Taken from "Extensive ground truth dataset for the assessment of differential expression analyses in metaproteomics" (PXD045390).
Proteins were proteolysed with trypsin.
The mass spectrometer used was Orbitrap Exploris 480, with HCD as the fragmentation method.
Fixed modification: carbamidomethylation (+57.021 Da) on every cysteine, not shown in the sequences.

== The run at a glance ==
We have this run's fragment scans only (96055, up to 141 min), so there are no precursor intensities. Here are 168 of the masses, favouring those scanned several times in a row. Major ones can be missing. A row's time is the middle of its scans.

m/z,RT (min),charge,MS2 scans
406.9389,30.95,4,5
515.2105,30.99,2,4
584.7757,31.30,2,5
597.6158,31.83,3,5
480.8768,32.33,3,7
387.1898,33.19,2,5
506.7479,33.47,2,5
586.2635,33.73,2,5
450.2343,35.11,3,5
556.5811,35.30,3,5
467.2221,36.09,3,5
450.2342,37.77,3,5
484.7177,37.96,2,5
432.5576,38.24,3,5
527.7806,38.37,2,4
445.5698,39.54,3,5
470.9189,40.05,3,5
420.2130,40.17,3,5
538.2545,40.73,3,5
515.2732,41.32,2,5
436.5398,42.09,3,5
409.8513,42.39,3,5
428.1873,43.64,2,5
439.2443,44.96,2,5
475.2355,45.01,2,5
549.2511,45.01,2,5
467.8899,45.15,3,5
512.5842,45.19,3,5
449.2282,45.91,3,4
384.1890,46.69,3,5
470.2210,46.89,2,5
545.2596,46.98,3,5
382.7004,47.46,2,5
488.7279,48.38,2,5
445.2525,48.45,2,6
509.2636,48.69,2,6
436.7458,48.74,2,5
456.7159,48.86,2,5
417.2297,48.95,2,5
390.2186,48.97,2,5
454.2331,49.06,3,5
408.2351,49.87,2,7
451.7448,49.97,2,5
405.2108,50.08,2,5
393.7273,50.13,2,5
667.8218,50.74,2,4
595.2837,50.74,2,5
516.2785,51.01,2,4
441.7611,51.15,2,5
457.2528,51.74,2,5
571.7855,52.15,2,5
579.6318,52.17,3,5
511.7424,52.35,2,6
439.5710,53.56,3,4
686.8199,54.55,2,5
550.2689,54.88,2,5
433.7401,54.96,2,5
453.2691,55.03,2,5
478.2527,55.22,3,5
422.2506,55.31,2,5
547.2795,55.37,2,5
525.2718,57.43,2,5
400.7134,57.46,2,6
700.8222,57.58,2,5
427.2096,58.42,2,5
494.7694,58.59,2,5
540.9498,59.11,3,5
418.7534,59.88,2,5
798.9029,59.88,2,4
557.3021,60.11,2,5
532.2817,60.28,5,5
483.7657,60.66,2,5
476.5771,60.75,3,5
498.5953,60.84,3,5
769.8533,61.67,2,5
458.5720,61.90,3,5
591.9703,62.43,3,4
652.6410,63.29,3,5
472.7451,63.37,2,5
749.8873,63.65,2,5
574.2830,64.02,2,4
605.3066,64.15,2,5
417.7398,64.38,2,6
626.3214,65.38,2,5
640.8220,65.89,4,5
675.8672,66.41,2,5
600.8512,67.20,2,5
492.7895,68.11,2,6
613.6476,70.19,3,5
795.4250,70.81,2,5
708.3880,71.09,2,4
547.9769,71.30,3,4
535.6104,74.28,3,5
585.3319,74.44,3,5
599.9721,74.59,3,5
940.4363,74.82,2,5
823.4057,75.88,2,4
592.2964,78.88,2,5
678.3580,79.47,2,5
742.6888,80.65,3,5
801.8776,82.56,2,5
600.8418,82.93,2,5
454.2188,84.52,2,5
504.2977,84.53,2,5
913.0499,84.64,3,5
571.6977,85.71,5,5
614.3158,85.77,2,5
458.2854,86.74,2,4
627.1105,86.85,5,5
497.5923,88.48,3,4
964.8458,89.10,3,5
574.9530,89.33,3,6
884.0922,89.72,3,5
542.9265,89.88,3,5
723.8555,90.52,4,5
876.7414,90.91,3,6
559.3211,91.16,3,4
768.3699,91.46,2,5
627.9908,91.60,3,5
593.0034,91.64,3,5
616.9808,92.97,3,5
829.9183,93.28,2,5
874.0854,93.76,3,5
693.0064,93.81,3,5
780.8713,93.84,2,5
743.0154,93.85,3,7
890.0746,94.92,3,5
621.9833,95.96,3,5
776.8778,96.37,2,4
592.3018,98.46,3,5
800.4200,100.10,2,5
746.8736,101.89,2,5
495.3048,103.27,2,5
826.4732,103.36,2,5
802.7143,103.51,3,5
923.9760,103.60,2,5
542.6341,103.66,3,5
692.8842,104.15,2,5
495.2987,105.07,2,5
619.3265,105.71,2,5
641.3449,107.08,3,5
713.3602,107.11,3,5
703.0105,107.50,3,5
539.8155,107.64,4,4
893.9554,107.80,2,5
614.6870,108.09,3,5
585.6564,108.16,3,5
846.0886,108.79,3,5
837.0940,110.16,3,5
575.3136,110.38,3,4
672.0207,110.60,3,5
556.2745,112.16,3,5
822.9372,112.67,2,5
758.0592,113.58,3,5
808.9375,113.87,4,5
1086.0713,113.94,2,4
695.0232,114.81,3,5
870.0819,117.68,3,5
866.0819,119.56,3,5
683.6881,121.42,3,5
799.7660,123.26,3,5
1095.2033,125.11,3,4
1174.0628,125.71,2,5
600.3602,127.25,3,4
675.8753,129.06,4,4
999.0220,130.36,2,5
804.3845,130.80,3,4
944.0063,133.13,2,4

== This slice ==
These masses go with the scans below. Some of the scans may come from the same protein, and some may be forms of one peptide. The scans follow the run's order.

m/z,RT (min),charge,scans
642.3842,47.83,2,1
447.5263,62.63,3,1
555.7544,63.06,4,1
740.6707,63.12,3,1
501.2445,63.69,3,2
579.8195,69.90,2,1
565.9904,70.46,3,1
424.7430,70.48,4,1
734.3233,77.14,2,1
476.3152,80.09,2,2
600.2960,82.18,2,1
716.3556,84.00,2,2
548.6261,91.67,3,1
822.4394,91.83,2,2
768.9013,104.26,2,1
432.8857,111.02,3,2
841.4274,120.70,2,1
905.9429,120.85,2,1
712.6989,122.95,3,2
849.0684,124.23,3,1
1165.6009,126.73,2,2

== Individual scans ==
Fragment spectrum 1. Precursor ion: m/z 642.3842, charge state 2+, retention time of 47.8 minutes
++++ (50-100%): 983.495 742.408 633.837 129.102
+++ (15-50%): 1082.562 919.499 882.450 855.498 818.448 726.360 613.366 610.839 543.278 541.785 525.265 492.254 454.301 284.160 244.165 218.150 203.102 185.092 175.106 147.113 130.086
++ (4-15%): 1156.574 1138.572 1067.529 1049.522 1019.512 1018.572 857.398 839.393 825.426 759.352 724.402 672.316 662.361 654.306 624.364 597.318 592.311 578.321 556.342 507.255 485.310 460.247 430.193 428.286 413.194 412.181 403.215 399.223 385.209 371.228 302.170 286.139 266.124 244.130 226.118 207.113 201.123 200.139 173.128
Interpreted peaks:
m/z 129.10: y1-18
m/z 742.41: y8-17
m/z 147.11: y1
m/z 218.15: y2
m/z 130.09: y1-17
m/z 543.28: y6-17
m/z 201.12: y2-17
m/z 200.14: b2
Peptide: AKARPKAAAAEAK picked at isotope +1 (0.35)
Apparently also in the isolation window: EGDKLEGAGPLAK/2 at m/z 642.84, with y4 428.29, b4 430.19, y5 485.31, y6 556.34, y7 613.37, b6 672.32, y9 855.50, b9 857.40, b12 1138.57

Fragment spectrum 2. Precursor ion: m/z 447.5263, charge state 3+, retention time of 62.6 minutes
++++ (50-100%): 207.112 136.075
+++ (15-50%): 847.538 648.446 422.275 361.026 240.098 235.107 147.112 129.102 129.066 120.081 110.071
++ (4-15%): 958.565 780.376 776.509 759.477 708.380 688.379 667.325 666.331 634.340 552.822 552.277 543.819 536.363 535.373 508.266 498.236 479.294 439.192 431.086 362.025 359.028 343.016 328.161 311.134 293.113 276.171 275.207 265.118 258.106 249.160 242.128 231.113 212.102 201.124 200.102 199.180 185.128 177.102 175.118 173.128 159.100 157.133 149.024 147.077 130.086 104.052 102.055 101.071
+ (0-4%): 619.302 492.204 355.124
Interpreted peaks: nothing assigned
Peptide: no peptide assigned

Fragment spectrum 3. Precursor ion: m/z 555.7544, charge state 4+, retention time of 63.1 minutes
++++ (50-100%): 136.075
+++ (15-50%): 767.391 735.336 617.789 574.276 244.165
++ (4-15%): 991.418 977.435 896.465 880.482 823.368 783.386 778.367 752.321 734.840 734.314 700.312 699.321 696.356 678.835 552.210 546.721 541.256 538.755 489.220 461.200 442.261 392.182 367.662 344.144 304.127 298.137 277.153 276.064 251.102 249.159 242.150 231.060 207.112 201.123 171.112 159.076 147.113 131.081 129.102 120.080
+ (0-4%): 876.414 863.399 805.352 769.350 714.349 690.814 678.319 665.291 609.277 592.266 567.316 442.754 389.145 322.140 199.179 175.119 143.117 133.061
Interpreted peaks:
m/z 136.08: imm Y
m/z 617.79: y11^2
m/z 244.17: y2
m/z 735.34: y6
m/z 574.28: y10^2
m/z 699.32: y12^2
m/z 538.76: y9^2
m/z 249.16: a2
m/z 552.21: b4
m/z 977.44: y8
m/z 129.10: y1-18
m/z 489.22: y8^2
m/z 171.11: int. AV
m/z 734.84: y13^2
m/z 778.37: y14^2
m/z 131.08: int. SA-28
m/z 276.06: int. DC
m/z 734.31: b6-18
m/z 823.37: b7
m/z 277.15: b2
m/z 159.08: int. SA
m/z 147.11: y1
m/z 304.13: int. SAY-18
m/z 541.26: y4
m/z 392.18: b3
m/z 201.12: int. LS
m/z 251.10: int. YS
m/z 752.32: b6
m/z 322.14: int. SAY
m/z 389.15: int. LDC
m/z 678.32: y5
m/z 609.28: y11-17^2
m/z 665.29: b5
m/z 769.35: y14-18^2
m/z 863.40: y7
m/z 690.81: y12-17^2
m/z 143.12: int. AV-28
m/z 805.35: b7-18
Peptide: YLDCLSAYSAVNQGHCHPK (0.99)

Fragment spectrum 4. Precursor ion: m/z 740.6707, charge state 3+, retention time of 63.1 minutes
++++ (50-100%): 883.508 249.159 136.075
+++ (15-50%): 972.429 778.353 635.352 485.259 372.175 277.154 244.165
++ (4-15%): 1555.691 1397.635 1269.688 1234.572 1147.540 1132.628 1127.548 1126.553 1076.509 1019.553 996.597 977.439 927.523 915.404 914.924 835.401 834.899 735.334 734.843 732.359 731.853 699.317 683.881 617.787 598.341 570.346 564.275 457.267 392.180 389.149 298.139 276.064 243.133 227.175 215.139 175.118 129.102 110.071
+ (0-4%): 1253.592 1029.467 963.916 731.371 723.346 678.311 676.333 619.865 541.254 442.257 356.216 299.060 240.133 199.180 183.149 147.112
The same neutral mass as scan 3, in a different charge state and at about the same time. Shared peaks include scan 3's y4, y5, y6, y8, y11^2, y12^2, y13^2 and y14^2.
Interpreted peaks:
m/z 136.08: imm Y
m/z 249.16: a2
m/z 972.43: y17^2
m/z 778.35: y14^2
m/z 244.17: y2
m/z 277.15: b2
m/z 977.44: y8
m/z 129.10: y1-18
m/z 1234.57: y11
m/z 735.33: y6
m/z 276.06: int. DC
m/z 392.18: b3
m/z 389.15: int. LDC
m/z 914.92: y16^2
m/z 1076.51: y9
m/z 699.32: y12^2
m/z 734.84: y13^2
m/z 835.40: y15^2 13C
m/z 1397.64: y12
m/z 834.90: y15^2
m/z 1147.54: y10
m/z 617.79: y11^2
m/z 110.07: imm H
m/z 1555.69: y14
m/z 147.11: y1
m/z 678.31: y5
m/z 963.92: y17-17^2
m/z 541.25: y4
Peptide: YLDCLSAYSAVNQGHCHPK (0.99)

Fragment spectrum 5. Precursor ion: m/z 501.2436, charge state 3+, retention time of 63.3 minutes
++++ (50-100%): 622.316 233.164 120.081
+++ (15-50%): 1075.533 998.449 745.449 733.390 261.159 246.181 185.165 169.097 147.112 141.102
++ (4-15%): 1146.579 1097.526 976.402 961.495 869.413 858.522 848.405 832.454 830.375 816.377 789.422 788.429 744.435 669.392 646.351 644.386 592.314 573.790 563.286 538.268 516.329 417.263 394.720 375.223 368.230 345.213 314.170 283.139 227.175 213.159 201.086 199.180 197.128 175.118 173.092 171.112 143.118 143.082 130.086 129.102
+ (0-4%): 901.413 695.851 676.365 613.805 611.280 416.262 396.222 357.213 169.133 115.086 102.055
Interpreted peaks:
m/z 120.08: imm F
m/z 201.09: b2
m/z 173.09: a2
m/z 816.38: y7
m/z 175.12: y1
m/z 976.40: y8
m/z 314.17: b3
m/z 102.06: imm E
Peptide: AEIIVCADNFHGR (0.90)
Apparently also in the isolation window: IFPANLSDRDEVK/3 at m/z 501.93, with y1 147.11, y2 246.18, b2 261.16, y3 375.22, y5 646.35, y7 848.41, y8 961.50, y9 1075.53, y10 1146.58

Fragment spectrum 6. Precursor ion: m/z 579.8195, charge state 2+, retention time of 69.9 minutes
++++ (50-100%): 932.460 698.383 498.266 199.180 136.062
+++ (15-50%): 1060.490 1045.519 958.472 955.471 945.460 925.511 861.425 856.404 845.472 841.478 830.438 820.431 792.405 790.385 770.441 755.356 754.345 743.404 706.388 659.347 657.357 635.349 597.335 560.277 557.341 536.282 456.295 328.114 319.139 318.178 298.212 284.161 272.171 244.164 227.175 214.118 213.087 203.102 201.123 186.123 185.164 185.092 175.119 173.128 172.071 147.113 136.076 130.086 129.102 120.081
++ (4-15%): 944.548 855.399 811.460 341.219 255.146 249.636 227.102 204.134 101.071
Interpreted peaks:
m/z 932.46: y9
m/z 199.18: a2
m/z 227.18: b2
m/z 861.43: y8
m/z 790.39: y7
m/z 659.35: y6
m/z 560.28: y5
m/z 298.21: b3
m/z 175.12: y1
m/z 101.07: imm Q
Peptide: ILAAMVEQAGR (0.99)
Apparently also in the isolation window: GNFAIANVEPK/2 at m/z 580.31, with y1 147.11, b2 172.07, y2 244.16, b3 319.14, y6 657.36, y7 770.44, y8 841.48

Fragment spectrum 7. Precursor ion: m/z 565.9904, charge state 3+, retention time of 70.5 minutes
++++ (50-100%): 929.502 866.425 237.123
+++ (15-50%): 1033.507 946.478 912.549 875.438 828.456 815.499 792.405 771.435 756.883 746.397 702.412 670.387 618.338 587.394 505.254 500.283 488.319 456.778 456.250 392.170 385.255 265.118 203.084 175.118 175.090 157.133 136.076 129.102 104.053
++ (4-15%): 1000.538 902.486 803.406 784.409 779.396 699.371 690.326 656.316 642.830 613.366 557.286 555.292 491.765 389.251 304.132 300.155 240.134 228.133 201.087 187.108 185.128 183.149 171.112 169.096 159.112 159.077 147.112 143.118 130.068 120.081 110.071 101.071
Interpreted peaks:
m/z 702.41: y6
m/z 912.55: y8
m/z 175.12: y1
m/z 488.32: y4
m/z 136.08: imm Y
m/z 456.78: y8^2
m/z 587.39: y5
m/z 815.50: y7
m/z 784.41: b7
m/z 656.32: b6
m/z 110.07: imm H
m/z 389.25: y3
m/z 171.11: b2
m/z 143.12: a2
m/z 555.29: b10^2
Peptide: LGAHNYKPLDVVLTR (0.99)
Apparently also in the isolation window: VSAEQILCGR/2 at m/z 566.79, with b2 187.11, y3 392.17, y4 505.25, y5 618.34, y6 746.40, y7 875.44, y8 946.48, y9 1033.51

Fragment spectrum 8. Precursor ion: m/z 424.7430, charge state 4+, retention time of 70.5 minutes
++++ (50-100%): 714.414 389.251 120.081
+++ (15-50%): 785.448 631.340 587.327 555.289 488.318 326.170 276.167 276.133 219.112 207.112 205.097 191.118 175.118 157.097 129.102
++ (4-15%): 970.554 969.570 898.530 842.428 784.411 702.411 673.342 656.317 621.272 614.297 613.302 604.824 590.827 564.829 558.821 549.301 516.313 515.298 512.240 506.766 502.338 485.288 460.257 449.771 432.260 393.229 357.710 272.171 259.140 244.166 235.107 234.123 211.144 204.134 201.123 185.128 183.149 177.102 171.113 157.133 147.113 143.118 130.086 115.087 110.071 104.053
Same neutral mass as scan 7, in a different charge state and at about the same time. The peaks in common include scan 7's b2, b6, b7, b10^2, y1, y3, y4 and y6.
Interpreted peaks:
m/z 389.25: y3
m/z 488.32: y4
m/z 276.17: y2
m/z 175.12: y1
m/z 326.17: int. PLD
m/z 555.29: b10^2
m/z 604.82: b11^2
m/z 110.07: imm H
m/z 143.12: a2
m/z 784.41: b7
m/z 259.14: y2-17
m/z 656.32: b6
m/z 171.11: b2
m/z 702.41: y6
Peptide: LGAHNYKPLDVVLTR (0.99)
Apparently also in the isolation window: VGFALAPDKGLGK/3 at m/z 424.91, with y1 147.11, b2 157.10, y2 204.13, y5 502.34, y7 714.41, y8 785.45, y9 898.53, y10 969.57

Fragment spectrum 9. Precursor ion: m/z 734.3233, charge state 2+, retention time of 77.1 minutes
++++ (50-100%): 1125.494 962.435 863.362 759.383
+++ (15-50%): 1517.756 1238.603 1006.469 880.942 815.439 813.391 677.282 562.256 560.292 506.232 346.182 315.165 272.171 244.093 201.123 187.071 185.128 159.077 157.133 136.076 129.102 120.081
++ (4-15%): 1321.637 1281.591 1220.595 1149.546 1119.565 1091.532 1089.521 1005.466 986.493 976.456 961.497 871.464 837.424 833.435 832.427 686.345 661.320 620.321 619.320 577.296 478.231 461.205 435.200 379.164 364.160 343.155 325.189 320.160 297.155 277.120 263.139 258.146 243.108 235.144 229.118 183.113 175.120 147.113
Interpreted peaks:
m/z 863.36: y7
m/z 1125.49: y9
m/z 962.44: y8
m/z 136.08: imm Y
m/z 315.17: a4
m/z 244.09: b3
m/z 677.28: y6
m/z 506.23: b5
m/z 346.18: y3
m/z 562.26: y5
m/z 187.07: b2
m/z 159.08: a2
m/z 343.16: b4
m/z 478.23: a5
m/z 175.12: y1
m/z 320.16: int. GVY
m/z 461.21: y4
m/z 1281.59: y11
Peptide: GEGVYVWDTDGNR (0.90)
Apparently also in the isolation window: ALTGVSGVPVTAYDGKGEVEPR/3 at m/z 734.72, with b2 185.13, y2 272.17, y6 686.35, y8 871.46, y9 986.49, y10 1149.55, y11 1220.60, y12 1321.64, y14 1517.76

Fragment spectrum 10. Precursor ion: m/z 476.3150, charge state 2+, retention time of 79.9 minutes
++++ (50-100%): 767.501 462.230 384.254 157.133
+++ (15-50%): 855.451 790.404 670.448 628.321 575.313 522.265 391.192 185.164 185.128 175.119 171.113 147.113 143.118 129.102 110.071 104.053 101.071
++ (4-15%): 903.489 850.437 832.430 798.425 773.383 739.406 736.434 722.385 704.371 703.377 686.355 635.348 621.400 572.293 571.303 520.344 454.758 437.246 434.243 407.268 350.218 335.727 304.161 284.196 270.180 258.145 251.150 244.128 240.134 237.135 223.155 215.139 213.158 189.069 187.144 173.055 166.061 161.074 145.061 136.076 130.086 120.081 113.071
Interpreted peaks:
m/z 384.25: y7^2
m/z 767.50: y7
m/z 157.13: a2
m/z 670.45: y6
m/z 185.13: b2
m/z 147.11: y1
m/z 129.10: y1-18
m/z 335.73: y6^2
m/z 621.40: int. PPLVIT
m/z 130.09: y1-17
m/z 407.27: int. PPLV
Peptide: LAPPLVITK (0.90)
Apparently also in the isolation window: DGLVHISQLASER/3 at m/z 475.59, with b2 173.06, y1 175.12, y2 304.16, y3 391.19, y4 462.23, b5 522.27, y5 575.31, b6 635.35, b7 722.39, y7 790.40, b8 850.44, y8 903.49

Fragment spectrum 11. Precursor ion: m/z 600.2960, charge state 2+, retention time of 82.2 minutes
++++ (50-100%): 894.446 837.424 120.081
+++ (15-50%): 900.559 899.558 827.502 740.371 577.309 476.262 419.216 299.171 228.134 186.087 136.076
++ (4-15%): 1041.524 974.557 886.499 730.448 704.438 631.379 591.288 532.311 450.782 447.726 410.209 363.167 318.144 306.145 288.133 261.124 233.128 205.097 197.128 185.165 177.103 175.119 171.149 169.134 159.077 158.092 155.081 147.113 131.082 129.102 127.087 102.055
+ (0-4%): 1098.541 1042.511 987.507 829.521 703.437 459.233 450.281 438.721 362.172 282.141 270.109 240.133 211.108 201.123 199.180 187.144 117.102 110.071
Interpreted peaks:
m/z 120.08: imm F
m/z 894.45: y8
m/z 837.42: y7
m/z 476.26: y4
m/z 577.31: y5
m/z 419.22: y7^2
m/z 136.08: imm Y
m/z 740.37: y6
m/z 159.08: b2
m/z 158.09: y1-17
m/z 175.12: y1
m/z 155.08: int. GP
m/z 306.15: b3
m/z 127.09: int. GP-28
m/z 261.12: int. PY
m/z 363.17: b4
m/z 591.29: parent-18^2
m/z 1041.52: y9
m/z 318.14: int. GPY
m/z 233.13: int. PY-28
m/z 288.13: b3-18
m/z 447.73: y8^2
m/z 205.10: int. GF
m/z 131.08: a2
m/z 410.21: y7-18^2
m/z 177.10: int. GF-28
m/z 1098.54: y10
m/z 459.23: y4-17
m/z 362.17: int. PYT
m/z 438.72: y8-18^2
Peptide: TGFGPYTPGFR (0.99)

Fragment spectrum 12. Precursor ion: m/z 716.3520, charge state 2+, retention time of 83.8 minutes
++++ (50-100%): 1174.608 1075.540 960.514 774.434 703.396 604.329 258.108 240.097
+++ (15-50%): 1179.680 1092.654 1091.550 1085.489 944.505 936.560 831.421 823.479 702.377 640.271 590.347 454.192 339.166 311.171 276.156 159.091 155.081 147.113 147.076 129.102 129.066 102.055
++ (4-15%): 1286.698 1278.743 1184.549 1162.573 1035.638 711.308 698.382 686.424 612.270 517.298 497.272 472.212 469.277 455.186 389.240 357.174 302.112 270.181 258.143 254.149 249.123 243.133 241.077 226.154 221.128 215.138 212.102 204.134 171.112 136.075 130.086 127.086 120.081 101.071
Interpreted peaks:
m/z 774.43: y7
m/z 240.10: b2-18
m/z 1075.54: y9
m/z 258.11: b2
m/z 604.33: y5
m/z 1174.61: y10
m/z 703.40: y6
m/z 960.51: y8
m/z 454.19: b4-18
m/z 147.11: y1
m/z 339.17: b3-18
m/z 159.09: imm W
m/z 640.27: b5-18
m/z 102.06: a1
m/z 129.10: y1-18
m/z 276.16: y2
m/z 389.24: y3
m/z 171.11: int. AV
m/z 215.14: int. IE-28
m/z 711.31: b6-18
m/z 130.09: y1-17
m/z 517.30: y4
m/z 243.13: int. IE
m/z 357.17: b3
m/z 258.14: y2-18
m/z 302.11: int. DW
m/z 101.07: imm Q
Peptide: EQVDWAVSQIEK (0.90)
Apparently also in the isolation window: GPVSGVIHQLAGGLK/2 at m/z 716.92, with b2 155.08, b3 254.15, b6 497.27, y8 823.48, y9 936.56, y11 1092.65, y12 1179.68, y13 1278.74

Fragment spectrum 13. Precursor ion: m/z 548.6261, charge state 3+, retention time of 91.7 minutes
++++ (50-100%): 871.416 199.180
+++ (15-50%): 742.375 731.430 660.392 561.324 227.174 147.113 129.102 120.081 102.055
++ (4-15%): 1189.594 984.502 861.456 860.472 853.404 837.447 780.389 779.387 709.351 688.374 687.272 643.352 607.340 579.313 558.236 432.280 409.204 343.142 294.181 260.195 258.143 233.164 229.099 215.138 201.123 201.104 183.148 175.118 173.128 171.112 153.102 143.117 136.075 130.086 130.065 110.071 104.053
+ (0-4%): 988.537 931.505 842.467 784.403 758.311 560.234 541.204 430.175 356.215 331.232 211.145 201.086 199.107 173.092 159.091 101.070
Interpreted peaks:
m/z 199.18: a2
m/z 227.17: b2
m/z 660.39: y6
m/z 561.32: y5
m/z 731.43: y7
m/z 102.06: imm E
m/z 147.11: y1
m/z 129.10: y1-18
m/z 860.47: y8
m/z 432.28: y4
m/z 343.14: int. PMN
m/z 130.09: y1-17
m/z 1189.59: y12
m/z 558.24: int. PMNSGA
m/z 229.10: int. PM
m/z 201.10: int. PM-28
m/z 104.05: imm M
m/z 171.11: int. AV
m/z 143.12: int. AV-28
m/z 260.20: y2
m/z 709.35: y14^2
m/z 183.15: int. LP-28
m/z 842.47: y8-18
m/z 173.09: int. TA
m/z 430.18: int. PMNS
m/z 331.23: y3
m/z 201.09: int. AE
m/z 931.51: y9
m/z 211.15: int. LP
m/z 784.40: b8
m/z 988.54: y10
Peptide: ILPMNSGAEAVETAIK (0.99)
Apparently also in the isolation window: LIEYGIDFK/2 at m/z 549.30, with y2 294.18, b3 356.22, y5 579.31, y6 742.38, y7 871.42, y8 984.50

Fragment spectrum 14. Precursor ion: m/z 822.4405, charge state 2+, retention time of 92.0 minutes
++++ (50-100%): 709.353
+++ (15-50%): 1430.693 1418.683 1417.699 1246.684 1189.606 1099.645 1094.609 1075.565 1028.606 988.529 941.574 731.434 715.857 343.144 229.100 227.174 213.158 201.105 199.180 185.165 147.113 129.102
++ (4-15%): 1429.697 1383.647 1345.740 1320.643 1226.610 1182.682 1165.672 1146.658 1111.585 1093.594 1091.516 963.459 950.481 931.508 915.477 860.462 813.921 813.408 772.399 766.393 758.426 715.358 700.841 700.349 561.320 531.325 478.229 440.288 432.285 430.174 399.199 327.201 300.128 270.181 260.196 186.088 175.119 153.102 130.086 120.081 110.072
The same neutral mass as scan 13, in a different charge state and at about the same time. The peaks in common include scan 13's y4, y5, y7, y8, y9, y10, y12 and y14^2.
Interpreted peaks:
m/z 709.35: y14^2
m/z 1189.61: y12
m/z 1417.70: y14
m/z 147.11: y1
m/z 201.11: int. PM-28
m/z 199.18: a2
m/z 988.53: y10
m/z 1075.57: y11
m/z 229.10: int. PM
m/z 343.14: int. PMN
m/z 129.10: y1-18
m/z 731.43: y7
m/z 227.17: b2
m/z 260.20: y2
m/z 1320.64: y13
m/z 860.46: y8
m/z 700.84: y14-17^2
m/z 130.09: y1-17
m/z 931.51: y9
m/z 700.35: y14-18^2
m/z 430.17: int. PMNS
m/z 561.32: y5
m/z 432.29: y4
m/z 766.39: b8-18
m/z 813.92: parent-17^2
Peptide: ILPMNSGAEAVETAIK (0.99)
Apparently also in the isolation window: ANNVM(+15.99)ASPLTVALATR/2 at m/z 822.94, with y1 175.12, b2 186.09, b3 300.13, b4 399.20, y5 531.33, y9 941.57, y10 1028.61, y11 1099.65, y12 1246.68, y13 1345.74

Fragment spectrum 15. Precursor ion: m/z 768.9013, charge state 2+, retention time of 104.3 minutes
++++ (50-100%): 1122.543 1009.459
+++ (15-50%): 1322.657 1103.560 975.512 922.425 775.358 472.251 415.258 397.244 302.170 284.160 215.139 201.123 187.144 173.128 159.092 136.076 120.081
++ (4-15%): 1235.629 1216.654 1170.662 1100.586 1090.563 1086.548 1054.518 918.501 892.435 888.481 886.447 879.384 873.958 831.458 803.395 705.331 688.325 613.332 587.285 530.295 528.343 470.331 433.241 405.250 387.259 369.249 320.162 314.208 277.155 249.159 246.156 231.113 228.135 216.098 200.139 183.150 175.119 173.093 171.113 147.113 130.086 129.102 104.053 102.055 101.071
Interpreted peaks:
m/z 1009.46: y9
m/z 1122.54: y10
m/z 472.25: y4
m/z 187.14: a2
m/z 775.36: y7
m/z 284.16: b3-18
m/z 215.14: b2
m/z 397.24: b4-18
m/z 922.43: y8
m/z 1322.66: y12
m/z 201.12: int. LS
m/z 120.08: imm F
m/z 302.17: b3
m/z 173.13: int. LS-28
m/z 415.26: b4
m/z 688.33: y6
m/z 175.12: y1
m/z 1235.63: y11
m/z 387.26: a4
m/z 246.16: y2
m/z 528.34: b5
m/z 314.21: int. LSI
m/z 102.06: imm E
m/z 831.46: b8-18
Peptide: TLSIISFSTDPEAR (0.99)

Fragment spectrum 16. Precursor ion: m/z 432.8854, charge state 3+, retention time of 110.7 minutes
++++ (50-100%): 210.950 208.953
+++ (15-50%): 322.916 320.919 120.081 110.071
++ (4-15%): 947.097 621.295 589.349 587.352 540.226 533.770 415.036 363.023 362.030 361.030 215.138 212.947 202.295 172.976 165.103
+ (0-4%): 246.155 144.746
Interpreted peaks: nothing assigned
Peptide: unknown

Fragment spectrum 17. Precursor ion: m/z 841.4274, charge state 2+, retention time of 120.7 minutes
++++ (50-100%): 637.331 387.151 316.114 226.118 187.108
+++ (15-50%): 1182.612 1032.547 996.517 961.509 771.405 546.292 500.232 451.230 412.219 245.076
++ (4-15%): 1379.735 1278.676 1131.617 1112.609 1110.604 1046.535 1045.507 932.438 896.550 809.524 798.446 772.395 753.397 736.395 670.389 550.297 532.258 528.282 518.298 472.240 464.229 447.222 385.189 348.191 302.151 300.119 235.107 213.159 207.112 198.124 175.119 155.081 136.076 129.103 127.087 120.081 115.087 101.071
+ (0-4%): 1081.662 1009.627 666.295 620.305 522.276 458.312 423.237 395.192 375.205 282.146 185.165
Interpreted peaks:
m/z 387.15: b4
m/z 187.11: y2
m/z 316.11: b3
m/z 637.33: y6
m/z 226.12: int. PQ
m/z 412.22: y4
m/z 1182.61: y11
m/z 451.23: int. PQPQ
m/z 546.29: int. PTTFV
m/z 500.23: b5
m/z 245.08: b2
m/z 736.40: y7
m/z 447.22: int. PTTF
m/z 120.08: imm F
m/z 1278.68: y12-17
m/z 472.24: a5
m/z 348.19: int. TFV
m/z 101.07: imm Q
m/z 198.12: int. PQ-28
m/z 395.19: y4-17
m/z 620.31: y6-17
Peptide: DEAAIPTTFVPQPQPA (0.99)

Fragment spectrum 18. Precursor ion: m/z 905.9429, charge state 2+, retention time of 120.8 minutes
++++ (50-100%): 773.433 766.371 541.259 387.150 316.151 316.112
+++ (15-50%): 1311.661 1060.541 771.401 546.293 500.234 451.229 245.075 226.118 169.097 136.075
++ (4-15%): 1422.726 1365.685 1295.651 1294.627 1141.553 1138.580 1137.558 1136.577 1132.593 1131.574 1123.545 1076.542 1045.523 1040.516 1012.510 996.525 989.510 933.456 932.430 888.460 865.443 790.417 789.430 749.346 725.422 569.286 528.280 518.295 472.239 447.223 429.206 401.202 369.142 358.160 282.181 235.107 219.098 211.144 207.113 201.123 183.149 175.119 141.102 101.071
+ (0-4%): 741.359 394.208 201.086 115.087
Against scan 17, this peptide measures about 129.03 Da heavier. Recurring here: that scan's b2, b3, b4 and b5. Shifted by that mass: that scan's y4 to 541.26 (y5 here), y6 to 766.37 (y7 here), y7 to 865.44 (y8 here), y11 to 1311.66 (y12 here).
Interpreted peaks:
m/z 387.15: b4
m/z 316.15: y3
m/z 766.37: y7
m/z 316.11: b3
m/z 541.26: y5
m/z 226.12: int. PQ
m/z 1311.66: y12
m/z 546.29: int. PTTFV
m/z 500.23: b5
m/z 451.23: int. PQPQ
m/z 169.10: int. PA
m/z 245.08: b2
m/z 282.18: int. AIP
m/z 865.44: y8
m/z 447.22: int. PTTF
m/z 211.14: int. IP
m/z 1045.52: b10
m/z 1294.63: y12-17
m/z 183.15: int. IP-28
m/z 472.24: a5
m/z 141.10: int. PA-28
m/z 749.35: y7-17
m/z 101.07: imm Q
m/z 1012.51: y9
m/z 219.10: y2
m/z 369.14: b4-18
m/z 201.09: y2-18
m/z 394.21: int. PQPA
Peptide: DEAAIPTTFVPQPQPAE (0.99)
Apparently also in the isolation window: LSEAPM(+15.99)GPVAATPLAYAATDPGLSLMR/3 at m/z 906.13, with y1 175.12, b2 201.12, b4 401.20, y7 773.43, y8 888.46, y9 989.51, y10 1060.54, y11 1131.57, b12 1141.55, y13 1365.69, b15 1422.73

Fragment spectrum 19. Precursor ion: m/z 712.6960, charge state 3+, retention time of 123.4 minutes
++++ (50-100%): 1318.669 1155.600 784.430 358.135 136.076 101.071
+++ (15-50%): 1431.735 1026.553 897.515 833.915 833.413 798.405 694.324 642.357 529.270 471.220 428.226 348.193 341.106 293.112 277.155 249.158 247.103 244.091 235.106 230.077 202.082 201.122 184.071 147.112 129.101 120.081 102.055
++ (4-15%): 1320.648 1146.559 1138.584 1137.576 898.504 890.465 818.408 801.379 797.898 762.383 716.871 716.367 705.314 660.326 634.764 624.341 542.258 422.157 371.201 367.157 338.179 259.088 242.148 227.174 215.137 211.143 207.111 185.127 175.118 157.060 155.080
Interpreted peaks:
m/z 358.14: b3
m/z 784.43: y8
m/z 136.08: imm Y
m/z 1318.67: y12
m/z 101.07: imm Q
m/z 1155.60: y11
m/z 529.27: y5
m/z 897.52: y9
m/z 230.08: b2
m/z 642.36: y6
m/z 1026.55: y10
m/z 202.08: a2
m/z 428.23: y4
m/z 348.19: y7-18^2
m/z 277.16: int. YL
m/z 471.22: b4
m/z 102.06: imm E
m/z 235.11: int. AY
m/z 244.09: int. DQ
m/z 249.16: int. YL-28
m/z 129.10: y1-18
m/z 341.11: b3-17
m/z 833.92: y15^2 13C
m/z 1431.74: y13
m/z 798.41: y14^2 13C
m/z 833.41: y15^2
m/z 147.11: y1
m/z 293.11: int. YE
m/z 705.31: b6
m/z 242.15: int. QL
m/z 818.41: b7
m/z 716.87: y13^2 13C
m/z 542.26: b5
m/z 797.90: y14^2
m/z 207.11: int. AY-28
m/z 185.13: int. LA
m/z 1138.58: y11-17
m/z 371.20: y3
m/z 716.37: y13^2
m/z 624.34: y6-18
m/z 801.38: b7-17
m/z 422.16: int. YEE
m/z 1137.58: y11-18
m/z 215.14: int. LT
Peptide: NDQLAYLYEELAALTGSHK (0.99)

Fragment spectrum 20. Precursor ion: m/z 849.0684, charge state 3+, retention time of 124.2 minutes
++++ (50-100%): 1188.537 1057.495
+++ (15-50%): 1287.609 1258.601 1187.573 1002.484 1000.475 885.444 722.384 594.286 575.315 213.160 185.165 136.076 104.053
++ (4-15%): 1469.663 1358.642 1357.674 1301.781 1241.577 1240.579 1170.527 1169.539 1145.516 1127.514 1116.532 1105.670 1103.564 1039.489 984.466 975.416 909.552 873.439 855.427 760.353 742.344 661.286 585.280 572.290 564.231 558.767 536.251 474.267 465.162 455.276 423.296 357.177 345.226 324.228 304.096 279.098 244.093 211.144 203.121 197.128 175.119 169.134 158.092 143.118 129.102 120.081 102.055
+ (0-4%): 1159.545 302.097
Interpreted peaks:
m/z 1057.50: y9
m/z 1188.54: y10
m/z 1287.61: y11
m/z 722.38: y6
m/z 885.44: y7
m/z 104.05: imm M
m/z 1000.48: y8
m/z 575.32: y5
m/z 185.17: a2
m/z 213.16: b2
m/z 136.08: imm Y
m/z 1187.57: b11
m/z 1002.48: b9
m/z 1258.60: b12
m/z 760.35: b7
m/z 873.44: b8
m/z 1358.64: y12
m/z 345.23: y3
m/z 175.12: y1
m/z 1116.53: b10
m/z 304.10: int. MGD
m/z 1241.58: b12-17
m/z 279.10: int. DY
m/z 120.08: imm F
m/z 742.34: b7-18
m/z 1240.58: b12-18
m/z 244.09: int. EN
m/z 474.27: y4
m/z 855.43: b8-18
m/z 1170.53: b11-17
m/z 984.47: b9-18
m/z 158.09: y1-17
m/z 572.29: b5
m/z 1039.49: y9-18
m/z 102.06: imm E
m/z 1357.67: b13
m/z 357.18: int. IEN
Peptide: VLTEEGMIENAAVMGDYFTEGLR (0.99)

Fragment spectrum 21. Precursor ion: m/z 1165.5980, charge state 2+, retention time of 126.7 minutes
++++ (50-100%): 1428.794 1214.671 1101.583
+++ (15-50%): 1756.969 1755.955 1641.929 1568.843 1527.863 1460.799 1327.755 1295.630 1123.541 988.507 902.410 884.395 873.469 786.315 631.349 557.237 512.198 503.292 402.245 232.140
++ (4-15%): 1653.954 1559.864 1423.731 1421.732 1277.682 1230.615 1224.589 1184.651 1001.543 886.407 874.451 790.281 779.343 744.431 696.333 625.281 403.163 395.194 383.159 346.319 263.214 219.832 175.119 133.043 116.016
Interpreted peaks:
m/z 1428.79: y13
m/z 1101.58: y10
m/z 1214.67: y11
m/z 988.51: y9
m/z 1327.76: y12
m/z 631.35: y6
m/z 1756.97: y16 13C
m/z 902.41: b8
m/z 1527.86: y14
m/z 503.29: y5
m/z 232.14: y2
m/z 1641.93: y15
m/z 402.25: y4
m/z 884.40: b8-18
m/z 557.24: b5-18
m/z 786.32: b7-17
m/z 873.47: y8
m/z 1755.96: y16
m/z 175.12: y1
m/z 744.43: y7
m/z 403.16: b3
m/z 133.04: imm C(cam)
Peptide: ELCTANNVTLILDEIQTGLGR (0.99)

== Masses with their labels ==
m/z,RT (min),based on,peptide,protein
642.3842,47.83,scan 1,AKARPKAAAAEAK picked at isotope +1 (only a guess),-
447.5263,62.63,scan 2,unknown,-
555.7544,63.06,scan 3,YLDCLSAYSAVNQGHCHPK,gabT3
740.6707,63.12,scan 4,YLDCLSAYSAVNQGHCHPK,gabT3
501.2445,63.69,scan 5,AEIIVCADNFHGR,gabT3
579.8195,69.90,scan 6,ILAAMVEQAGR,gabT3
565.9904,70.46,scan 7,LGAHNYKPLDVVLTR,gabT3
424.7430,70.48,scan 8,LGAHNYKPLDVVLTR,gabT3
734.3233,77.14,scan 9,GEGVYVWDTDGNR,gabT3
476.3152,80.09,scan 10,LAPPLVITK,gabT3
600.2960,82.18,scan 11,TGFGPYTPGFR,gabT3
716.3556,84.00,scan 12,EQVDWAVSQIEK,gabT3
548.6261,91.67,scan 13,ILPMNSGAEAVETAIK,gabT3
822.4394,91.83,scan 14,ILPMNSGAEAVETAIK,gabT3
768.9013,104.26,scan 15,TLSIISFSTDPEAR,gabT3
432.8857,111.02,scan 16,unknown,-
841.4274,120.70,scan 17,DEAAIPTTFVPQPQPA,fixN2
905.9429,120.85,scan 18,DEAAIPTTFVPQPQPAE,fixN2
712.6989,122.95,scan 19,NDQLAYLYEELAALTGSHK,gabT3
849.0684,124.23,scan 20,VLTEEGMIENAAVMGDYFTEGLR,gabT3
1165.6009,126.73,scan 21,ELCTANNVTLILDEIQTGLGR,gabT3

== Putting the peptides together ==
- Scans 3, 4, 5, 6, 7, 8, 9, 10, 11, 12, 13, 14, 15, 19, 20 and 21: 13 peptides of ornithine aminotransferase (gabT3, Q1MB13, Rhizobium johnstonii). These scans cover residues 14-71, 81-115, 132-169, 214-234, 302-324 and 376-396 of its 399 residues.
- Scans 17 and 18: 2 peptides of cytochrome-c oxidase (fixN2, Q1M8X0, Rhizobium johnstonii). These scans cover residues 524-540 of its 540 residues.